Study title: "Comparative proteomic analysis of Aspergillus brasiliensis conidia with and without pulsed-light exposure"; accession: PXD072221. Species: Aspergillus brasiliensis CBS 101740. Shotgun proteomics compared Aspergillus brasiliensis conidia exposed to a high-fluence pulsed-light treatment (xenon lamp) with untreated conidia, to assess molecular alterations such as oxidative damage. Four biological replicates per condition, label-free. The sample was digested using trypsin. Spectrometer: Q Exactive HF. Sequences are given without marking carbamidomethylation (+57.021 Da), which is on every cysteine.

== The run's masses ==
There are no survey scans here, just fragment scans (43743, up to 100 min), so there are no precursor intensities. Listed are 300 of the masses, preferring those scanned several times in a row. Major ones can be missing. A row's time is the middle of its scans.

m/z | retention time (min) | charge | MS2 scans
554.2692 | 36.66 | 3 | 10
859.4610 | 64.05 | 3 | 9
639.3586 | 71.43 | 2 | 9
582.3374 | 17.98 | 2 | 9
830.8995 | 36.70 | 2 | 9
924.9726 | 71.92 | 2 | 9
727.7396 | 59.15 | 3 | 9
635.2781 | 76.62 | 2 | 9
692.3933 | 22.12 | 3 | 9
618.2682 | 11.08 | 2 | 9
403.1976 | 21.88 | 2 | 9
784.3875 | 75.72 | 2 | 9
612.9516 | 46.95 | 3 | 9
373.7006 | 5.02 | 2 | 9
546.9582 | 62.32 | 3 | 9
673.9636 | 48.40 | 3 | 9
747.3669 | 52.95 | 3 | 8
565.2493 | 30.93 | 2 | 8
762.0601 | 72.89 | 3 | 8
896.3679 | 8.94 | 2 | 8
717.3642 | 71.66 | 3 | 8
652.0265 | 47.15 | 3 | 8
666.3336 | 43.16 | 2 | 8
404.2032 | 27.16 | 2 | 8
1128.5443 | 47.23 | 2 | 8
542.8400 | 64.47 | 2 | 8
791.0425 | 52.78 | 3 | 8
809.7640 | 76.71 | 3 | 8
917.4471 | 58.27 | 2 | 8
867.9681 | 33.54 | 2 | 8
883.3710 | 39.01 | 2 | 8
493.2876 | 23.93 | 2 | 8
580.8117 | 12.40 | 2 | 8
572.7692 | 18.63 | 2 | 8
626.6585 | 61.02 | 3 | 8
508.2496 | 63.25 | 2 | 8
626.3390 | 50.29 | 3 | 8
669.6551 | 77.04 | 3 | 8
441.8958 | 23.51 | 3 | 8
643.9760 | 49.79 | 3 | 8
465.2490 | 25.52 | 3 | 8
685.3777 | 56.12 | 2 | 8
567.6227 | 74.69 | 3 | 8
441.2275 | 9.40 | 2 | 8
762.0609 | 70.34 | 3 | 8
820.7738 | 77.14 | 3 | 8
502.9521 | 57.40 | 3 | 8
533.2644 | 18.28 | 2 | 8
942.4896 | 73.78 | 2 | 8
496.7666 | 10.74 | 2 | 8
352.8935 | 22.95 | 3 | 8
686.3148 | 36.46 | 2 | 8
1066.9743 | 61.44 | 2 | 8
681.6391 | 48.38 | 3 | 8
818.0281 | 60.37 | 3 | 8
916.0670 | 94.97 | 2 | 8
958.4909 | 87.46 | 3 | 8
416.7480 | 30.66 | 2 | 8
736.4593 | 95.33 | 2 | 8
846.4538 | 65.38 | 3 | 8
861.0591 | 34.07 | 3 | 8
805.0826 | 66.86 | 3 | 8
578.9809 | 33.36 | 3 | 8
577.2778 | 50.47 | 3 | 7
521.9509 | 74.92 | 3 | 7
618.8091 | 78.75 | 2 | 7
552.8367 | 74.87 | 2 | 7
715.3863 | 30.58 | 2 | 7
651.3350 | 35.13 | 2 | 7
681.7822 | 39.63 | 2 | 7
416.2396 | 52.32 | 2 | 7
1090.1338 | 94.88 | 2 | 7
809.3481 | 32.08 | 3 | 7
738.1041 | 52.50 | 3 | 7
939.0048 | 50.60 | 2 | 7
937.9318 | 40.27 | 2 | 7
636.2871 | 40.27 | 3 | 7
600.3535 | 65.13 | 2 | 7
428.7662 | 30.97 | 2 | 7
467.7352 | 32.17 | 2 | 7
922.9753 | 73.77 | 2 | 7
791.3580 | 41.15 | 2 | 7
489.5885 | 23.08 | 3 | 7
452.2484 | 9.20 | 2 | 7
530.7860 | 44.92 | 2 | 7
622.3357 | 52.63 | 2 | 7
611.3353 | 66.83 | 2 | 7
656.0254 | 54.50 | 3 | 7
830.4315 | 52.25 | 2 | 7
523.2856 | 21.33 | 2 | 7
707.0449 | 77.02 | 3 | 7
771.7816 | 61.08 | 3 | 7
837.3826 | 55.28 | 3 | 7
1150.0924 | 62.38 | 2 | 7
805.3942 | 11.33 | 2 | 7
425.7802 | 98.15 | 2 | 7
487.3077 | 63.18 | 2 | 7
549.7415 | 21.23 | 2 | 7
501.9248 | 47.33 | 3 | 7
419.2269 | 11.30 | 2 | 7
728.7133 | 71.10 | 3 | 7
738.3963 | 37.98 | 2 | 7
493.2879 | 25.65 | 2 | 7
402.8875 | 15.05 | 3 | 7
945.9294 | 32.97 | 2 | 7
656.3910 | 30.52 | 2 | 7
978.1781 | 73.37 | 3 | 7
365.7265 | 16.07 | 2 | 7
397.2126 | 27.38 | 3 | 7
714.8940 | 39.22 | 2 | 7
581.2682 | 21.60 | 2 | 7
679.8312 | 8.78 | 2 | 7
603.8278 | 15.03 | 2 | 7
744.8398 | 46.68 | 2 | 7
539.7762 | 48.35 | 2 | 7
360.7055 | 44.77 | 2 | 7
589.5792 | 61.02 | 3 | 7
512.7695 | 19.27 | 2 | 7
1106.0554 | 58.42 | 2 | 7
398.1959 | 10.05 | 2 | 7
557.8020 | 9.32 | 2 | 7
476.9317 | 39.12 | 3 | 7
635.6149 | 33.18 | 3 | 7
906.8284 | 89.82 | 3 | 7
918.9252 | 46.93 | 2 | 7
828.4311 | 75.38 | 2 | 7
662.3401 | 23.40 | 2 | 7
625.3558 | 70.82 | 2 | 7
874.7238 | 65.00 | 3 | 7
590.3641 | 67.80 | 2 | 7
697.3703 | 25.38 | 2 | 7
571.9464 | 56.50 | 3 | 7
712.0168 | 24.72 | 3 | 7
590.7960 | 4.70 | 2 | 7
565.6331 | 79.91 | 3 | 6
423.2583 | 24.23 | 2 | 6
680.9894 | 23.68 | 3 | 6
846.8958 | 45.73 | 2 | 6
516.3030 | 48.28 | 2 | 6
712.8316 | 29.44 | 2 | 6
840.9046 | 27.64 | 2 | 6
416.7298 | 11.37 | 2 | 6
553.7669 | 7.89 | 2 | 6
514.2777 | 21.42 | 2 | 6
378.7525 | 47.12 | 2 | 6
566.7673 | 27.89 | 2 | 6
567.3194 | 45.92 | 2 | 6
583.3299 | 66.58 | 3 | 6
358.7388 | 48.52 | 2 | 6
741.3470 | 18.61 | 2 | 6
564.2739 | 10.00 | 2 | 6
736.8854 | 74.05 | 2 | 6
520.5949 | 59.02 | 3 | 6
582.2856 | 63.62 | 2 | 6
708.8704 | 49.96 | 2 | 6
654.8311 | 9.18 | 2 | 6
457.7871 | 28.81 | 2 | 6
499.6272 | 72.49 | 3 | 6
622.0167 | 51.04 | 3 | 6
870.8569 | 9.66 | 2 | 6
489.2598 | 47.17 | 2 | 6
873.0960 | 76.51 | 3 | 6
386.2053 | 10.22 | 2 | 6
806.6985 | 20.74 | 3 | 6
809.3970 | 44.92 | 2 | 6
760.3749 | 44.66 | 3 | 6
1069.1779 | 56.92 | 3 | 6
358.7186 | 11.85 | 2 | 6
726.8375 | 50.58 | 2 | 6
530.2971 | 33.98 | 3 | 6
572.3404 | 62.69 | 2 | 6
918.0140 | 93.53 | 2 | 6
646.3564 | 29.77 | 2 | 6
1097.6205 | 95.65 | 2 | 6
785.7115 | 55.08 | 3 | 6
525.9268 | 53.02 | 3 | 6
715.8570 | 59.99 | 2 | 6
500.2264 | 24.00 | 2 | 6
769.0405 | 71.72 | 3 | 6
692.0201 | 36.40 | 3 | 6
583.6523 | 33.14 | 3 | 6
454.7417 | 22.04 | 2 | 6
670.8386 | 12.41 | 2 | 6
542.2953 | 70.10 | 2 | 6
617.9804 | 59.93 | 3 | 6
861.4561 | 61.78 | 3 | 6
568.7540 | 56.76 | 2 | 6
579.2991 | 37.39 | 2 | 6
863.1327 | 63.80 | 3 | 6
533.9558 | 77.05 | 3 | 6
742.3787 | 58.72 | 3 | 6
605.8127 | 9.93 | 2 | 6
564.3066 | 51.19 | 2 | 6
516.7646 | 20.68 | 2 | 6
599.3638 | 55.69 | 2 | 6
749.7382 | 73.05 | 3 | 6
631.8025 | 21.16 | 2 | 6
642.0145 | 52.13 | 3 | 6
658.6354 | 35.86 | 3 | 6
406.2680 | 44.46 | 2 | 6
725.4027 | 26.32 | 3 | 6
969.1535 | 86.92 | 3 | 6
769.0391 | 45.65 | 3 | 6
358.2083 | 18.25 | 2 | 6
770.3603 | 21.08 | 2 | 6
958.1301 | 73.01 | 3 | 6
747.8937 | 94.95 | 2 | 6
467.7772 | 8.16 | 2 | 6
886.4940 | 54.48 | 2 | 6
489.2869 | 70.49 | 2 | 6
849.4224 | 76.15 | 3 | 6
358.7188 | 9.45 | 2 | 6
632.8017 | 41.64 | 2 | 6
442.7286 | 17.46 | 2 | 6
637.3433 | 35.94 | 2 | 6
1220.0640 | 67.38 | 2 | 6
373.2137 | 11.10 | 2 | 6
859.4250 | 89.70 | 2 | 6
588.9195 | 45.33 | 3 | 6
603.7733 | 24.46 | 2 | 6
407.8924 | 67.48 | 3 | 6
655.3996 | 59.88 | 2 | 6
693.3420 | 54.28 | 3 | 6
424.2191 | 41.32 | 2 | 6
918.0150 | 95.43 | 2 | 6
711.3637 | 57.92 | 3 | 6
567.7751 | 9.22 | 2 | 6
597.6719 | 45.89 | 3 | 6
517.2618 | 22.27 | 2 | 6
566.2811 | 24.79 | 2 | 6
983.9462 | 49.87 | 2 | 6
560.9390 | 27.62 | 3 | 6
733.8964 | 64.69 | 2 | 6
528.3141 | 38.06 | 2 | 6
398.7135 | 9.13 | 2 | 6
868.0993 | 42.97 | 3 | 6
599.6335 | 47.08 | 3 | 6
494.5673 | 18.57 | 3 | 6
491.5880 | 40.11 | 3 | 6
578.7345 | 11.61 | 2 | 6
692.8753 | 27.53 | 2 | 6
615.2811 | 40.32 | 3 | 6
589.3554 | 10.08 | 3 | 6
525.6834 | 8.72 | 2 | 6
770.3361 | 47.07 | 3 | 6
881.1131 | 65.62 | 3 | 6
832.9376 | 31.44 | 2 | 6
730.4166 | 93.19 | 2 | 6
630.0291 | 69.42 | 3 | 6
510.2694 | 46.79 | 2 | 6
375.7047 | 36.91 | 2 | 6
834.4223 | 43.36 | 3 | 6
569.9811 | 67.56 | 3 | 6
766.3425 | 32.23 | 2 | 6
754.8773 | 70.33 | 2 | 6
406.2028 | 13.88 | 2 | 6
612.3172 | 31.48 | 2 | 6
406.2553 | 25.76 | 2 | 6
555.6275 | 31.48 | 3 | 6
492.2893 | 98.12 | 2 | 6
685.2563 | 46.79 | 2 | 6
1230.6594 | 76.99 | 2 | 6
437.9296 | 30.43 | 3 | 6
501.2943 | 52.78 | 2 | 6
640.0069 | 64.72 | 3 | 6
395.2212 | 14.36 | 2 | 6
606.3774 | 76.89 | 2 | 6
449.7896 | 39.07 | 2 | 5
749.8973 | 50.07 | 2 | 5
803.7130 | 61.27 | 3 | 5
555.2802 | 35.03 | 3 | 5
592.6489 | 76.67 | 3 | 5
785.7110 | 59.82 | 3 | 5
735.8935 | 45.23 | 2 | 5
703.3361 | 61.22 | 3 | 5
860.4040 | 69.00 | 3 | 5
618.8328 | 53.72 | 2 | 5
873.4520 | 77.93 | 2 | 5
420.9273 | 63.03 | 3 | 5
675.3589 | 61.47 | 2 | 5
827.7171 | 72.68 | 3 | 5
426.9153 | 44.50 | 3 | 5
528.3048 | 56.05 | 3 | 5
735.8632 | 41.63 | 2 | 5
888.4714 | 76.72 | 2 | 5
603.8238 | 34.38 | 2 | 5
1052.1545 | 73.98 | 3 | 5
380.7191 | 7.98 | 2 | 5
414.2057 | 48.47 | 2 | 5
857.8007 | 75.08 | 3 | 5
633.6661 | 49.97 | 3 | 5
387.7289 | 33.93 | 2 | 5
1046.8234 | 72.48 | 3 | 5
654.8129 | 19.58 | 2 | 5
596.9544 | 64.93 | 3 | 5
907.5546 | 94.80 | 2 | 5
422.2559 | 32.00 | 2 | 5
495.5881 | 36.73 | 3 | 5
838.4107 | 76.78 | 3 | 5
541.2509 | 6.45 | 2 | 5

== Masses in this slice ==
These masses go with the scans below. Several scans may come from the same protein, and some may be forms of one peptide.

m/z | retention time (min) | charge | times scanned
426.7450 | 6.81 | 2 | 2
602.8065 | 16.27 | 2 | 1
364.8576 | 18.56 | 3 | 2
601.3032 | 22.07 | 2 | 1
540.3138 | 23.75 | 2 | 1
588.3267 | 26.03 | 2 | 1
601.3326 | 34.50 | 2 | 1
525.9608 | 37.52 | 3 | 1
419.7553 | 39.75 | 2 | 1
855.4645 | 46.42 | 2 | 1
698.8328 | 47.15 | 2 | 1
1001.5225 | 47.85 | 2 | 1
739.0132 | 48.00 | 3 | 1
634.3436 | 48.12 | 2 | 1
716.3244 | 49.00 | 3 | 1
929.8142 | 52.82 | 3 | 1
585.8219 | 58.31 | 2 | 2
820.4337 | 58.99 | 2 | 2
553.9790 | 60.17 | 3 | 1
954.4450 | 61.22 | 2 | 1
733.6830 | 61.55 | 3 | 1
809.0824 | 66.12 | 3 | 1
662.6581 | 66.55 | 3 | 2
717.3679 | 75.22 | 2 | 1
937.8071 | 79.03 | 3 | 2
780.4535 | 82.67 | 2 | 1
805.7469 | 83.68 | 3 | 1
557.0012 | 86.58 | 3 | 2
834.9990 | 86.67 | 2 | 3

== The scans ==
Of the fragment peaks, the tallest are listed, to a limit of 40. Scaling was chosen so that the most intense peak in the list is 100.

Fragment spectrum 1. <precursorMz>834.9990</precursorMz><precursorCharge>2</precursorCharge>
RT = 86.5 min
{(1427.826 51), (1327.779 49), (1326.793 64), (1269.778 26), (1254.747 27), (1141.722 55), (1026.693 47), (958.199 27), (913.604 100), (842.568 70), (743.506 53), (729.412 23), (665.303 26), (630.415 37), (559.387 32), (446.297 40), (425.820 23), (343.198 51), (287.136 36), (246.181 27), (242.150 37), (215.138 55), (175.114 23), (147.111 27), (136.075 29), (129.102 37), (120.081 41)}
Assignments: 129.102 -> y1-H2O | 147.111 -> y1 | 215.138 -> internal-IT | 242.150 -> b3 | 246.181 -> y2 | 287.136 -> internal-TGQ | 343.198 -> b4 | 446.297 -> y4 | 559.387 -> y5 | 630.415 -> y6 | 743.506 -> y7 | 842.568 -> y8 | 913.604 -> y9 | 1026.693 -> y10 | 1141.722 -> y11 | 1269.778 -> y12 | 1326.793 -> y13 | 1427.826 -> y14
Match: GAITGQDLAVLALSIVK (prob. 99%)
Protein: 40S ribosomal protein S6 (ASPBRDRAFT_43844, A0A1L9UH88)

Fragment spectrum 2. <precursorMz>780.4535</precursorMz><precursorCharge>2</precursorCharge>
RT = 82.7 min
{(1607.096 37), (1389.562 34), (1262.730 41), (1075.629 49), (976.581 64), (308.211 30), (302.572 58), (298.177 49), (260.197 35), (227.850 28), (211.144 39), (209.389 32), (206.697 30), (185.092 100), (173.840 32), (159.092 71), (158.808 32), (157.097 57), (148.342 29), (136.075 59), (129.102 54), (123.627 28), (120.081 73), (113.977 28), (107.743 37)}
Assignments: 120.081 -> F immonium | 129.102 -> y1-H2O | 157.097 -> a2 | 159.092 -> W immonium | 185.092 -> b2 | 260.197 -> y2 | 298.177 -> b3 | 1262.730 -> y10
Match: SPLIIQFFPWAIK (prob. 30%); or SPIWVNINYLVLK via the M+1 peak (prob. 30%)
More than one sequence is compatible with the scan.
Protein: Fructose-bisphosphate aldolase (ASPBRDRAFT_188992, A0A1L9U3U9), if the peptide is right

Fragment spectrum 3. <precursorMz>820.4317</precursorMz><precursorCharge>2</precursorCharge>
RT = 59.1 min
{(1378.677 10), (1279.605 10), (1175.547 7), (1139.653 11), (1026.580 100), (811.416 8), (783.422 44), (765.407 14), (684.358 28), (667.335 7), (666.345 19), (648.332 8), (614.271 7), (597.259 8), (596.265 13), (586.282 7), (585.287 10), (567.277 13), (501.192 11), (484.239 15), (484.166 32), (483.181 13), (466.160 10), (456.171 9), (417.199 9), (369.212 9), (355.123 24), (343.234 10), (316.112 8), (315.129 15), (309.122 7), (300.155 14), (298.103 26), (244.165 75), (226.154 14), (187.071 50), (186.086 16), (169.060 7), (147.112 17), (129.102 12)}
Assignments: 129.102 -> y1-H2O | 147.112 -> y1 | 169.060 -> b2-NH3 | 186.086 -> b2 | 187.071 -> internal-GE | 226.154 -> y2-H2O | 244.165 -> y2 | 298.103 -> b3-NH3 | 300.155 -> internal-GEL | 315.129 -> b3 | 316.112 -> internal-EGE | 343.234 -> y3 | 355.123 -> b4-NH3 | 369.212 -> internal-PGLT | 417.199 -> internal-TDTV | 483.181 -> b5-H2O | 484.166 -> b5-NH3 | 484.239 -> internal-PGLTD | 501.192 -> b5 | 585.287 -> internal-PGLTDT | 586.282 -> a6 | 596.265 -> b6-H2O | 614.271 -> b6 | 811.416 -> precursor-H2O++ | 1026.580 -> y10 | 1139.653 -> y11 | 1279.605 -> b13-H2O | 1378.677 -> b14-H2O
Match: QGEGELPGLTDTVVPK (prob. 90%)
Protein: 40S ribosomal protein S6 (ASPBRDRAFT_43844, A0A1L9UH88)

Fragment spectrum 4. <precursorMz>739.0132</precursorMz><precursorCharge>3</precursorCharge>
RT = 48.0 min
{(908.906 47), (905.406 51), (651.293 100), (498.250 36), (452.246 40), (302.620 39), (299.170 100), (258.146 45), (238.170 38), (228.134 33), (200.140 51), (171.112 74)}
Assignments: 171.112 -> b2 | 200.140 -> internal-VQ-CO | 228.134 -> internal-VQ | 258.146 -> y2-H2O | 299.170 -> b3 | 651.293 -> y5 | 908.906 -> y15++
Match: AVQVPTAIDDYM[Oxidation]KDPYDEK via the M+1 peak (prob. 60%)
Protein: Peptidase M20 dimerisation domain-containing protein (ASPBRDRAFT_51250, A0A1L9UV00), if the peptide is right

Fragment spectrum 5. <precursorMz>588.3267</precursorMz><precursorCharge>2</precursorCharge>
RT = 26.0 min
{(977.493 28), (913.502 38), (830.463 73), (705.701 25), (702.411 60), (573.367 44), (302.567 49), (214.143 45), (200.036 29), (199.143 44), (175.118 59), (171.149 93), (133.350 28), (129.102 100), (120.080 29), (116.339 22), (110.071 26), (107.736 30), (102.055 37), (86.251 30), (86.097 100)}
Assignments: 86.097 -> L/I immonium | 102.055 -> E immonium | 171.149 -> a2 | 175.118 -> y1 | 199.143 -> b2 | 573.367 -> y5 | 702.411 -> y6 | 830.463 -> y7 | 913.502 -> y8-CH4SO | 977.493 -> y8
Match: VVM[Oxidation]QEVIVSR (prob. 99%)
Protein: L-tyrosine decarboxylase C-terminal domain-containing protein (ASPBRDRAFT_71362, A0A1L9V2J7)

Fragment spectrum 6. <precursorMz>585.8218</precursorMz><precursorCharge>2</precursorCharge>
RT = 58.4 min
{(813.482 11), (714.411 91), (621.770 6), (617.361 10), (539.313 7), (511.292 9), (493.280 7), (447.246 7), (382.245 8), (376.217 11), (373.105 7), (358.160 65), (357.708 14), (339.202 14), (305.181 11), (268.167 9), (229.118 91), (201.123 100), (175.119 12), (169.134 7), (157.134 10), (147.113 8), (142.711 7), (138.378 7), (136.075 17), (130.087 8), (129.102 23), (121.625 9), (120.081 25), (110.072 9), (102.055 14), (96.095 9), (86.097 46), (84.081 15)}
Assignments: 84.081 -> K-NH3 immonium | 86.097 -> L/I immonium | 102.055 -> E immonium | 129.102 -> y1-H2O | 130.087 -> y1-NH3 | 147.113 -> y1 | 201.123 -> a2 | 229.118 -> b2 | 268.167 -> internal-PGL | 305.181 -> y3 | 339.202 -> internal-PGLA | 357.708 -> y8++ | 358.160 -> b3 | 376.217 -> y4 | 617.361 -> y7 | 714.411 -> y8 | 813.482 -> y9
Match: DLEVPGLAATGK (prob. 99%)
Protein: Uncharacterized protein (ASPBRDRAFT_121367, A0A1L9UNT1)

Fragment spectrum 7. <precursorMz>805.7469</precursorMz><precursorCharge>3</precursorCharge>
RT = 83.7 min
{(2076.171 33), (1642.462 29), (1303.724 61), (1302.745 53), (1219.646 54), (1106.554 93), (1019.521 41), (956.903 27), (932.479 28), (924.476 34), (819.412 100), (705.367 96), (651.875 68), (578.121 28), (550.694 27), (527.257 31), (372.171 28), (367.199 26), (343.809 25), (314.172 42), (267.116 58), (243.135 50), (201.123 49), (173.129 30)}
Assignments: none made
Match: no peptide assigned

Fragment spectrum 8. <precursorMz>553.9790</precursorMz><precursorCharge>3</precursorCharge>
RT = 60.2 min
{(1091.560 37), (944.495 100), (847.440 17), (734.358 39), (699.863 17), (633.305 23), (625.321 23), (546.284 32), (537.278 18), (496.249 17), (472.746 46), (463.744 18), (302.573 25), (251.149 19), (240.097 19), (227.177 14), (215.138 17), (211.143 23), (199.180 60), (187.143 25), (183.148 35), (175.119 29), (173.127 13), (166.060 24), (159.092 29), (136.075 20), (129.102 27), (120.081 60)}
Assignments: 120.081 -> F immonium | 136.075 -> Y immonium | 175.119 -> y1 | 183.148 -> internal-PL-CO | 187.143 -> internal-TL-CO | 199.180 -> a2 | 211.143 -> internal-PL | 215.138 -> internal-TL | 227.177 -> b2 | 463.744 -> y8-H2O++ | 472.746 -> y8++ | 496.249 -> y4 | 537.278 -> y9-H2O++ | 546.284 -> y9++ | 633.305 -> y5 | 734.358 -> y6 | 847.440 -> y7 | 944.495 -> y8 | 1091.560 -> y9
Match: LLQTLFPLTHSYAR (prob. 99%)
Protein: Peptidase M20 dimerisation domain-containing protein (ASPBRDRAFT_51250, A0A1L9UV00)

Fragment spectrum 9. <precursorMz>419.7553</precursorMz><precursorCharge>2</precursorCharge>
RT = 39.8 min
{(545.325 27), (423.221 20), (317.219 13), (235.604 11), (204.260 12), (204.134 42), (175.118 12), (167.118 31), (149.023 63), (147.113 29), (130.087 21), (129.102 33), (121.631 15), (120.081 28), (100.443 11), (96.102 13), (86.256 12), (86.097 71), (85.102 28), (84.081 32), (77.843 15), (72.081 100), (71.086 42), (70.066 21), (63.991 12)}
Assignments: none made
Match: not identified

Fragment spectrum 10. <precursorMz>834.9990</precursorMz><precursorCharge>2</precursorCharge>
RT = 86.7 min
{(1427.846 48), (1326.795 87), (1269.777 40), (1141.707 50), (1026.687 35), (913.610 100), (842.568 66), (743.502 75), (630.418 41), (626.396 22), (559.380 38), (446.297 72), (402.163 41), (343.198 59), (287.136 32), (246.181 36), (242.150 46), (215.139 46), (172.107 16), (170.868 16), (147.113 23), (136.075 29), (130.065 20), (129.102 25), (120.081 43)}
Same precursor as scan 1 and at about the same time. Shared peaks include that scan's y7, y8, y9, y10, y11, y12, y13 and y14.
Assignments: 129.102 -> y1-H2O | 147.113 -> y1 | 215.139 -> internal-IT | 242.150 -> b3 | 246.181 -> y2 | 287.136 -> internal-TGQ | 343.198 -> b4 | 402.163 -> internal-TGQD | 446.297 -> y4 | 559.380 -> y5 | 630.418 -> y6 | 743.502 -> y7 | 842.568 -> y8 | 913.610 -> y9 | 1026.687 -> y10 | 1141.707 -> y11 | 1269.777 -> y12 | 1326.795 -> y13 | 1427.846 -> y14
Match: GAITGQDLAVLALSIVK (prob. 99%)
Protein: 40S ribosomal protein S6 (ASPBRDRAFT_43844, A0A1L9UH88)

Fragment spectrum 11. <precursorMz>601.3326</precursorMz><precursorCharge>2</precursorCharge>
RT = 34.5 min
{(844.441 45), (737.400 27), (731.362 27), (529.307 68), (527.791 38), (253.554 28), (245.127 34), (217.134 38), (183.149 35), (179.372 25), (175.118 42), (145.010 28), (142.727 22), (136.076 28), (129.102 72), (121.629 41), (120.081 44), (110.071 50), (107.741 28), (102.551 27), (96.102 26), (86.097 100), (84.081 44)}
Assignments: 84.081 -> K-NH3 immonium | 86.097 -> L/I immonium | 120.081 -> F immonium | 129.102 -> y1-H2O | 217.134 -> a2 | 245.127 -> b2 | 527.791 -> y9++ | 529.307 -> y4 | 731.362 -> y6 | 844.441 -> y7
Match: FPIISDPERK (prob. 95%)
Protein: Thioredoxin domain-containing protein (ASPBRDRAFT_44112, A0A1L9UHR9)

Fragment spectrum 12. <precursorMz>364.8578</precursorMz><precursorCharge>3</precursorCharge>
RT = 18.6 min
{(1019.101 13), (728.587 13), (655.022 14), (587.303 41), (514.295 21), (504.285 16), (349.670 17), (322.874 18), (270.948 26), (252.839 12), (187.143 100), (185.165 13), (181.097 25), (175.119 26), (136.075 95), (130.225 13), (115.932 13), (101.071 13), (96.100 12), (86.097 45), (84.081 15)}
Assignments: none made
Match: unknown

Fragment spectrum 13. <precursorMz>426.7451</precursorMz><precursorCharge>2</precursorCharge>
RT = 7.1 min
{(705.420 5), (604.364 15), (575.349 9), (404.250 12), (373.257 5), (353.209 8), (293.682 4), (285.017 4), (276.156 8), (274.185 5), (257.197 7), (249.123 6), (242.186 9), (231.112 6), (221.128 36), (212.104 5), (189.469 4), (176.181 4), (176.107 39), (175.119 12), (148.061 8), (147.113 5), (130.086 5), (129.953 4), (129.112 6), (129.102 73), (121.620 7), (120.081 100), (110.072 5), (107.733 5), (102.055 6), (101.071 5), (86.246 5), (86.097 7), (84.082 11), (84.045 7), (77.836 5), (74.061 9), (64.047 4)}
Assignments: 74.061 -> T immonium | 84.045 -> E-H2O immonium | 84.082 -> K-NH3 immonium | 86.097 -> L/I immonium | 102.055 -> E immonium | 120.081 -> F immonium | 148.061 -> y1 | 221.128 -> a2 | 231.112 -> b2-H2O | 242.186 -> internal-LK | 249.123 -> b2 | 257.197 -> internal-KK | 276.156 -> y2 | 293.682 -> y5-H2O++ | 353.209 -> y6++ | 404.250 -> y3 | 604.364 -> y5 | 705.420 -> b6
Match: FTSLKKE (prob. 95%)
Protein: Thioredoxin domain-containing protein (ASPBRDRAFT_44112, A0A1L9UHR9)

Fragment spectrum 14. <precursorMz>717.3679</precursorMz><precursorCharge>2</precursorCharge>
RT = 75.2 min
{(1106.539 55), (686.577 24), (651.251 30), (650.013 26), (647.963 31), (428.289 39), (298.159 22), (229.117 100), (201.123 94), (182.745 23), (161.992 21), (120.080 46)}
Assignments: 120.080 -> F immonium | 201.123 -> a2 | 229.117 -> b2 | 428.289 -> y4 | 1106.539 -> y10
Match: VEVPDDGFFPALK (prob. 90%)
Protein: Peptidase M20 dimerisation domain-containing protein (ASPBRDRAFT_51250, A0A1L9UV00)

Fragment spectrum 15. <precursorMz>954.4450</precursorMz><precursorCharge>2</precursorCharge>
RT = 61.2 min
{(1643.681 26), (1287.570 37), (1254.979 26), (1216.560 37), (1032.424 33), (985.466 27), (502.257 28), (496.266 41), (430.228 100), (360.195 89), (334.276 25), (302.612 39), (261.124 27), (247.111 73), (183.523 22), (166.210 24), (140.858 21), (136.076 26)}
Assignments: 136.076 -> Y immonium | 502.257 -> y4 | 1032.424 -> y9 | 1216.560 -> y11 | 1287.570 -> y12
Match: LSAYWAAIGDENDTPER (prob. 90%)
Protein: L-tyrosine decarboxylase C-terminal domain-containing protein (ASPBRDRAFT_71362, A0A1L9V2J7)

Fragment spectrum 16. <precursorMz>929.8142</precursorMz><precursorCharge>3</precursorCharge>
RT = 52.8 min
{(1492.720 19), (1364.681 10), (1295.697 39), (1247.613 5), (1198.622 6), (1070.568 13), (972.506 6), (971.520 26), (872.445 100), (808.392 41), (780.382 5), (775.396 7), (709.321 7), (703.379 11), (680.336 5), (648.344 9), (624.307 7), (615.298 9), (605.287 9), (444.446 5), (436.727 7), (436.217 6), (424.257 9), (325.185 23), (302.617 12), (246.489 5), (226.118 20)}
Assignments: 226.118 -> internal-QP | 325.185 -> internal-VQP | 424.257 -> internal-PQVV | 436.727 -> y10++ | 605.287 -> y7 | 624.307 -> b14-H2O++ | 648.344 -> y14++ | 703.379 -> y15-H2O++ | 709.321 -> b8 | 775.396 -> y9 | 808.392 -> b9 | 872.445 -> y10 | 971.520 -> y11 | 1070.568 -> y12 | 1198.622 -> y13 | 1247.613 -> b14-H2O | 1295.697 -> y14 | 1364.681 -> b15 | 1492.720 -> b16
Match: GAGADTVHVPTGTTVQPQVVPGLGAGSADK (prob. 90%)
Protein: Uncharacterized protein (ASPBRDRAFT_121367, A0A1L9UNT1)

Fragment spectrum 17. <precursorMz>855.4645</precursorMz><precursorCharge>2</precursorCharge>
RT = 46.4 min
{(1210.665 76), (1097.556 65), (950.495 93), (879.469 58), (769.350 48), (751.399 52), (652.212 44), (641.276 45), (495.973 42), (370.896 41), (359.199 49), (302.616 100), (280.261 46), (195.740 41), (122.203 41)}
Assignments: 359.199 -> y3 | 751.399 -> y6 | 879.469 -> y7 | 950.495 -> y8 | 1097.556 -> y9 | 1210.665 -> y10
Match: LAESVLFAQTYKPSR (prob. 90%)
Protein: Coatomer subunit beta' (ASPBRDRAFT_51863, A0A1L9UWZ5)

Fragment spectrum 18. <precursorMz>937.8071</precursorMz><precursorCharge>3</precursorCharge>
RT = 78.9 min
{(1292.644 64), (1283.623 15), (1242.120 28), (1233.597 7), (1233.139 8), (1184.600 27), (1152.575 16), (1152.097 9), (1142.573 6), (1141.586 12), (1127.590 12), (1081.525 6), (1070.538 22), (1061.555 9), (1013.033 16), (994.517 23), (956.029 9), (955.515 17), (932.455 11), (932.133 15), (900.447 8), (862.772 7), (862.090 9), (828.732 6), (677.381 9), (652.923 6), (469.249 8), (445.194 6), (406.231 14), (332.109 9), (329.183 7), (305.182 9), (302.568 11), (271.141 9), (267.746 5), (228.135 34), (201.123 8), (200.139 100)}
Assignments: 200.139 -> a2 | 201.123 -> y2-NH3 | 228.135 -> b2 | 305.182 -> y3 | 329.183 -> b3 | 332.109 -> internal-TDD | 406.231 -> y4 | 445.194 -> internal-LTDD | 469.249 -> y9++ | 677.381 -> y7 | 862.090 -> y23+++ | 900.447 -> b15-H2O++ | 932.133 -> precursor-NH3+++ | 955.515 -> y17++ | 994.517 -> y10 | 1013.033 -> y18++ | 1061.555 -> y19-H2O++ | 1070.538 -> y19++ | 1141.586 -> y11 | 1184.600 -> y21++ | 1233.597 -> y22-NH3++ | 1242.120 -> y22++ | 1283.623 -> y23-H2O++ | 1292.644 -> y23++
Match: NLTDDIDDEKLRELFGPYGTITSAK (prob. 99%)
Protein: Polyadenylate-binding protein (ASPBRDRAFT_119992, A0A1L9UU64)

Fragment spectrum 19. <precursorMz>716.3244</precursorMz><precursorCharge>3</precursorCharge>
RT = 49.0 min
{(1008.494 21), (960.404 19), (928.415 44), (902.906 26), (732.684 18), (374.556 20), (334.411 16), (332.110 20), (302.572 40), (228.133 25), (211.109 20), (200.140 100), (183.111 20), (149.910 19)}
Assignments: 200.140 -> a2 | 211.109 -> b2-NH3 | 228.133 -> b2 | 332.110 -> internal-DSE | 902.906 -> y14++ | 928.415 -> y15-CH4SO++ | 960.404 -> y15++
Match: NLDSEIDDDEFRKM[Oxidation]FEK (prob. 60%)
Protein: Polyadenylate-binding protein (ASPBRDRAFT_119992, A0A1L9UU64), if the peptide is right

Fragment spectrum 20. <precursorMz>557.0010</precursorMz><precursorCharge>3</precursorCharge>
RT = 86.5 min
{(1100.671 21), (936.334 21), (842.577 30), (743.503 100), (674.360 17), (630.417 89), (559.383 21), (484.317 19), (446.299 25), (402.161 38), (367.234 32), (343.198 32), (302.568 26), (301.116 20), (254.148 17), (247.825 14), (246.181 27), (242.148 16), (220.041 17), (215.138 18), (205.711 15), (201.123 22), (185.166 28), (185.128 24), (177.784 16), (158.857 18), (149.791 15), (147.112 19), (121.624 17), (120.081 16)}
Same neutral mass as scan 1, at another charge and at about the same time. Shared peaks include scan 1's b4, y1, y2, y4, y5, y6, y7 and y8.
Assignments: 147.112 -> y1 | 185.128 -> internal-AI | 201.123 -> internal-LS | 215.138 -> y4-NH3++ | 242.148 -> b3 | 246.181 -> y2 | 301.116 -> internal-GQD | 343.198 -> b4 | 402.161 -> internal-TGQD | 446.299 -> y4 | 559.383 -> y5 | 630.417 -> y6 | 743.503 -> y7 | 842.577 -> y8
Match: GAITGQDLAVLALSIVK (prob. 99%)
Protein: 40S ribosomal protein S6 (ASPBRDRAFT_43844, A0A1L9UH88)

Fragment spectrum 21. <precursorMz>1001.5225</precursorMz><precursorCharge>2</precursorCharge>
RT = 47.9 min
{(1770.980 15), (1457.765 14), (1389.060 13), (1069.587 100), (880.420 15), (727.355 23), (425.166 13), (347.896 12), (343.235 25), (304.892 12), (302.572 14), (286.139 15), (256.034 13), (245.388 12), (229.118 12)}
Assignments: 229.118 -> b2 | 286.139 -> b3 | 343.235 -> y3 | 1069.587 -> y10 | 1457.765 -> y14
Match: DLGATSSTTVPQTTEAVPVK (prob. 90%)
Protein: Uncharacterized protein (ASPBRDRAFT_121367, A0A1L9UNT1)

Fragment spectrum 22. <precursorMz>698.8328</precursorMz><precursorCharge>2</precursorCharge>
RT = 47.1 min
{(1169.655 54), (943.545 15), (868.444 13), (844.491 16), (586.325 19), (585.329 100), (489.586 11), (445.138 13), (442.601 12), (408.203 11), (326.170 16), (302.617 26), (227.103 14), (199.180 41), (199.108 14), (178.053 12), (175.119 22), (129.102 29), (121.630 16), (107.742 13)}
Assignments: none made
Match: no reliable match

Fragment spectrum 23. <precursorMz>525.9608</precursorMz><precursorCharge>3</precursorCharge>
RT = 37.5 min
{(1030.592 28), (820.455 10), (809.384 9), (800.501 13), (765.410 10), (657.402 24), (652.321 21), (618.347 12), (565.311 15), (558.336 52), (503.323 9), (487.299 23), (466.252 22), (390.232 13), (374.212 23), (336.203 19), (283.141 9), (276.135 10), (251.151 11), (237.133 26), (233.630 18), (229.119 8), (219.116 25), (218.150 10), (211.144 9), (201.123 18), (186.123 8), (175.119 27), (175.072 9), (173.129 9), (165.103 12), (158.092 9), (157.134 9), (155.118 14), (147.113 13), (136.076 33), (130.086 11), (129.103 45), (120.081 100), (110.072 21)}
Assignments: 136.076 -> Y immonium | 158.092 -> y1-NH3 | 175.119 -> y1 | 219.116 -> a2 | 374.212 -> y3 | 487.299 -> y4 | 558.336 -> y5 | 657.402 -> y6 | 820.455 -> y7 | 1030.592 -> y9
Match: M[Oxidation]VNGKPLYVALAQR (prob. 99%)
Protein: Polyadenylate-binding protein (ASPBRDRAFT_119992, A0A1L9UU64)

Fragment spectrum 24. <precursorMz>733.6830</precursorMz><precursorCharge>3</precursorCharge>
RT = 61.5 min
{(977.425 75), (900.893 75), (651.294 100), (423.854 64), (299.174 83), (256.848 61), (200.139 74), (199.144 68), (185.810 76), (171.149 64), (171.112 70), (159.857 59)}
Assignments: 171.112 -> b2 | 299.174 -> b3 | 651.294 -> y5 | 900.893 -> y15++
Match: AVQVPTAIDDYMKDPYDEK via the M+1 peak (prob. 60%)
Protein: Peptidase M20 dimerisation domain-containing protein (ASPBRDRAFT_51250, A0A1L9UV00), if the peptide is right

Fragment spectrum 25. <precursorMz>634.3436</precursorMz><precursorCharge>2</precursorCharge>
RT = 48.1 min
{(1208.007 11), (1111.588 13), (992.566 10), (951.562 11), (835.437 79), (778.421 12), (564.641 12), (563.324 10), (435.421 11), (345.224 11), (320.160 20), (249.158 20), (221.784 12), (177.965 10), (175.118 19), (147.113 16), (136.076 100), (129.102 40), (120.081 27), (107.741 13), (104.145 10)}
Assignments: 120.081 -> F immonium | 129.102 -> a2 | 136.076 -> Y immonium | 175.118 -> y1 | 320.160 -> b3 | 345.224 -> y3 | 563.324 -> y5 | 778.421 -> y7 | 835.437 -> y8 | 1111.588 -> y10
Match: GVYLGSQAFVAR (prob. 99%)
Protein: Uncharacterized protein (ASPBRDRAFT_131528, A0A1L9UCP6)

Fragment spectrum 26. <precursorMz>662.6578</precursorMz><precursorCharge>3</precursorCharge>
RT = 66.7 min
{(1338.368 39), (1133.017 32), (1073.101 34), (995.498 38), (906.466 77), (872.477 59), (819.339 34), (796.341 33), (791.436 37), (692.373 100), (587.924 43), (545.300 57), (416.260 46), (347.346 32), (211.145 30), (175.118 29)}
Assignments: 175.118 -> y1 | 416.260 -> y3 | 545.300 -> y4 | 692.373 -> y5 | 791.436 -> y6 | 796.341 -> b6 | 906.466 -> y7
Match: FEKEFDGVQDVFELQR (prob. 90%)
Protein: Cytochrome c oxidase subunit 6, mitochondrial (ASPBRDRAFT_169194, A0A1L9UVZ7)

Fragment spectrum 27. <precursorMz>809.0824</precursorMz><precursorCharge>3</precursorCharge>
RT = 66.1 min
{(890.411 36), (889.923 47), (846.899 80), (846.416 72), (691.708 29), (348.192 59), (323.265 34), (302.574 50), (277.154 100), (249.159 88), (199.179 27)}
Assignments: 249.159 -> a2 | 277.154 -> b2 | 348.192 -> b3 | 846.416 -> y16++ | 846.899 -> b16++ | 889.923 -> y17++
Match: YLAIAISPGFEDGKDDVVEGTVK via the M+2 peak (prob. 60%)
Protein: Uncharacterized protein (ASPBRDRAFT_166337, A0A1L9V0N8), if the peptide is right

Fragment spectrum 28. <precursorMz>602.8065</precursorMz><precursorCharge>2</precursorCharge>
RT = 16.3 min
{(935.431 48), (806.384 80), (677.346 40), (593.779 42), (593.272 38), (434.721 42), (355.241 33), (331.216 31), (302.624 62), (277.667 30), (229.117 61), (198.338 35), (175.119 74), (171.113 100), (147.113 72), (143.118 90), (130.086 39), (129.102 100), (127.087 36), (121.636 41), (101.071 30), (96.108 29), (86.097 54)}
Assignments: 129.102 -> y1-H2O | 130.086 -> y1-NH3 | 143.118 -> a2 | 147.113 -> y1 | 171.113 -> b2 | 677.346 -> y7 | 806.384 -> y8 | 935.431 -> y9
Match: AVVEEAGSSVEK (prob. 90%)
Protein: YjgF-like protein (ASPBRDRAFT_35041, A0A1L9U4K4)

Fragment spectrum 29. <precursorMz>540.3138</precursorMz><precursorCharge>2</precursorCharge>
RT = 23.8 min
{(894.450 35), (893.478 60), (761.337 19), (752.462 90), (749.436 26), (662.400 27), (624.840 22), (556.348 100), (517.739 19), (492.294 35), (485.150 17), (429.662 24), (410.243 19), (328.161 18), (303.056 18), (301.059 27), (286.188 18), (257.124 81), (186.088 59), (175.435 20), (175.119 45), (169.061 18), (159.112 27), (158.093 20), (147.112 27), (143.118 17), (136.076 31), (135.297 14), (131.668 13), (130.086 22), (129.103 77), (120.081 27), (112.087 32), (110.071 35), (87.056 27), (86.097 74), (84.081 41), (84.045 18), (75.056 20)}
Assignments: 84.081 -> K-NH3 immonium | 87.056 -> N immonium | 129.103 -> y1-H2O | 130.086 -> y1-NH3 | 147.112 -> y1 | 257.124 -> b3 | 328.161 -> b4 | 556.348 -> y6 | 752.462 -> y8
Match: AANAPVPVGGVK (prob. 90%)
Protein: RRM domain-containing protein (ASPBRDRAFT_202254, A0A1L9UZX0)

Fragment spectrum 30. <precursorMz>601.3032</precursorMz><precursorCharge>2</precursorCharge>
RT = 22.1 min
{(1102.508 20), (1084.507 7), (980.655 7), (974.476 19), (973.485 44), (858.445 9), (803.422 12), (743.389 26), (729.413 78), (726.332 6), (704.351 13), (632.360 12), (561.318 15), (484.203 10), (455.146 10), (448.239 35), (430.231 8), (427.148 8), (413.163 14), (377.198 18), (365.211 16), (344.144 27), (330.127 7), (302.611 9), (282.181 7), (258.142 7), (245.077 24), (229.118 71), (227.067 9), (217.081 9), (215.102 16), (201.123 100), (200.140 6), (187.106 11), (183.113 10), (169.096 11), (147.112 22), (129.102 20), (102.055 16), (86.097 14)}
Assignments: 86.097 -> L/I immonium | 102.055 -> E immonium | 129.102 -> y1-H2O | 147.112 -> y1 | 169.096 -> internal-PA | 201.123 -> a2 | 217.081 -> internal-ED-CO | 227.067 -> internal-ED-H2O | 229.118 -> b2 | 245.077 -> internal-ED | 258.142 -> y2-H2O | 282.181 -> internal-PAI | 344.144 -> b3 | 365.211 -> y7++ | 377.198 -> y3 | 413.163 -> internal-DEPA | 430.231 -> y4-H2O | 448.239 -> y4 | 561.318 -> y5 | 632.360 -> y6 | 729.413 -> y7 | 858.445 -> y8 | 973.485 -> y9 | 1084.507 -> y10-H2O | 1102.508 -> y10
Match: VEDEPAIATEK (prob. 99%)
Protein: Uncharacterized protein (ASPBRDRAFT_121367, A0A1L9UNT1)

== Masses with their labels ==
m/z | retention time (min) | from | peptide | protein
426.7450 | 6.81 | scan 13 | FTSLKKE | Thioredoxin domain-containing protein (A0A1L9UHR9)
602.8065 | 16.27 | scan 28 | AVVEEAGSSVEK | YjgF-like protein (A0A1L9U4K4)
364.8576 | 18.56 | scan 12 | unlabelled | -
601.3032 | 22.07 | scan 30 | VEDEPAIATEK | Uncharacterized protein (A0A1L9UNT1)
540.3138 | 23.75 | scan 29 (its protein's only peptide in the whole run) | AANAPVPVGGVK | RRM domain-containing protein (A0A1L9UZX0) (rests on one peptide)
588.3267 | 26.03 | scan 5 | VVM[Oxidation]QEVIVSR | L-tyrosine decarboxylase C-terminal domain-containing protein (A0A1L9V2J7)
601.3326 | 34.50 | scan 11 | FPIISDPERK | Thioredoxin domain-containing protein (A0A1L9UHR9)
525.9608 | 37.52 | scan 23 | M[Oxidation]VNGKPLYVALAQR | Polyadenylate-binding protein (A0A1L9UU64)
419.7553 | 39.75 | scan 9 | unlabelled | -
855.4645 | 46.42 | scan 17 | LAESVLFAQTYKPSR | Coatomer subunit beta' (A0A1L9UWZ5)
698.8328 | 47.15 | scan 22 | unlabelled | -
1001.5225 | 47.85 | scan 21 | DLGATSSTTVPQTTEAVPVK | Uncharacterized protein (A0A1L9UNT1)
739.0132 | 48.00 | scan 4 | AVQVPTAIDDYM[Oxidation]KDPYDEK via the M+1 peak (uncertain) | Peptidase M20 dimerisation domain-containing protein (A0A1L9UV00), if the peptide is right
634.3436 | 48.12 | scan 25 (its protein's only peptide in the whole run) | GVYLGSQAFVAR | Uncharacterized protein (A0A1L9UCP6) (rests on one peptide)
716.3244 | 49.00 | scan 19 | NLDSEIDDDEFRKM[Oxidation]FEK (uncertain) | Polyadenylate-binding protein (A0A1L9UU64), if the peptide is right
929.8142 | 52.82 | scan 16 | GAGADTVHVPTGTTVQPQVVPGLGAGSADK | Uncharacterized protein (A0A1L9UNT1)
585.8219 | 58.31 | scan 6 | DLEVPGLAATGK | Uncharacterized protein (A0A1L9UNT1)
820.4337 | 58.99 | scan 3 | QGEGELPGLTDTVVPK | 40S ribosomal protein S6 (A0A1L9UH88)
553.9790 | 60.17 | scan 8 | LLQTLFPLTHSYAR | Peptidase M20 dimerisation domain-containing protein (A0A1L9UV00)
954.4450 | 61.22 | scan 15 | LSAYWAAIGDENDTPER | L-tyrosine decarboxylase C-terminal domain-containing protein (A0A1L9V2J7)
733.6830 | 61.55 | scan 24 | AVQVPTAIDDYMKDPYDEK via the M+1 peak (uncertain) | Peptidase M20 dimerisation domain-containing protein (A0A1L9UV00), if the peptide is right
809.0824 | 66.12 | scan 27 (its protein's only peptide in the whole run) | YLAIAISPGFEDGKDDVVEGTVK via the M+2 peak (uncertain) | Uncharacterized protein (A0A1L9V0N8), if the peptide is right (rests on one peptide)
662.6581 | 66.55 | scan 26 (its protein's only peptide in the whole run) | FEKEFDGVQDVFELQR | Cytochrome c oxidase subunit 6, mitochondrial (A0A1L9UVZ7) (rests on one peptide)
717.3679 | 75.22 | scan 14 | VEVPDDGFFPALK | Peptidase M20 dimerisation domain-containing protein (A0A1L9UV00)
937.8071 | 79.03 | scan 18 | NLTDDIDDEKLRELFGPYGTITSAK | Polyadenylate-binding protein (A0A1L9UU64)
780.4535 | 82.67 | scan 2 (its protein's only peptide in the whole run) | SPLIIQFFPWAIK (only a guess) | Fructose-bisphosphate aldolase (A0A1L9U3U9), if the peptide is right (rests on one peptide)
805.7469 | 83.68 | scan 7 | unlabelled | -
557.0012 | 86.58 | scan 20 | GAITGQDLAVLALSIVK | 40S ribosomal protein S6 (A0A1L9UH88)
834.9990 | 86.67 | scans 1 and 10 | GAITGQDLAVLALSIVK | 40S ribosomal protein S6 (A0A1L9UH88)

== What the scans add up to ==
- Scans 1, 3, 10 and 20: 2 peptides of 40S ribosomal protein S6 (ASPBRDRAFT_43844, A0A1L9UH88). These scans cover residues 37-69 of its 175 residues.
- Scans 5 and 15: 2 peptides of L-tyrosine decarboxylase C-terminal domain-containing protein (ASPBRDRAFT_71362, A0A1L9V2J7). These scans cover residues 513-529 and 699-708 of its 1053 residues.
- Scans 6, 16, 21 and 30: 4 peptides of Uncharacterized protein (ASPBRDRAFT_121367, A0A1L9UNT1). These scans cover residues 228-268 and 272-303 of its 571 residues.
- Scans 8 and 14: 2 peptides of Peptidase M20 dimerisation domain-containing protein (ASPBRDRAFT_51250, A0A1L9UV00). These scans cover residues 49-61 and 107-120 of its 577 residues. Scans 4 and 24 may belong here too.
- Scans 11 and 13: 2 peptides of Thioredoxin domain-containing protein (ASPBRDRAFT_44112, A0A1L9UHR9). These scans cover residues 99-108 and 216-222 of its 222 residues.
- Scans 18 and 23: 2 peptides of Polyadenylate-binding protein (ASPBRDRAFT_119992, A0A1L9UU64). These scans cover residues 342-366 and 454-467 of its 761 residues. Scan 19 may belong here too.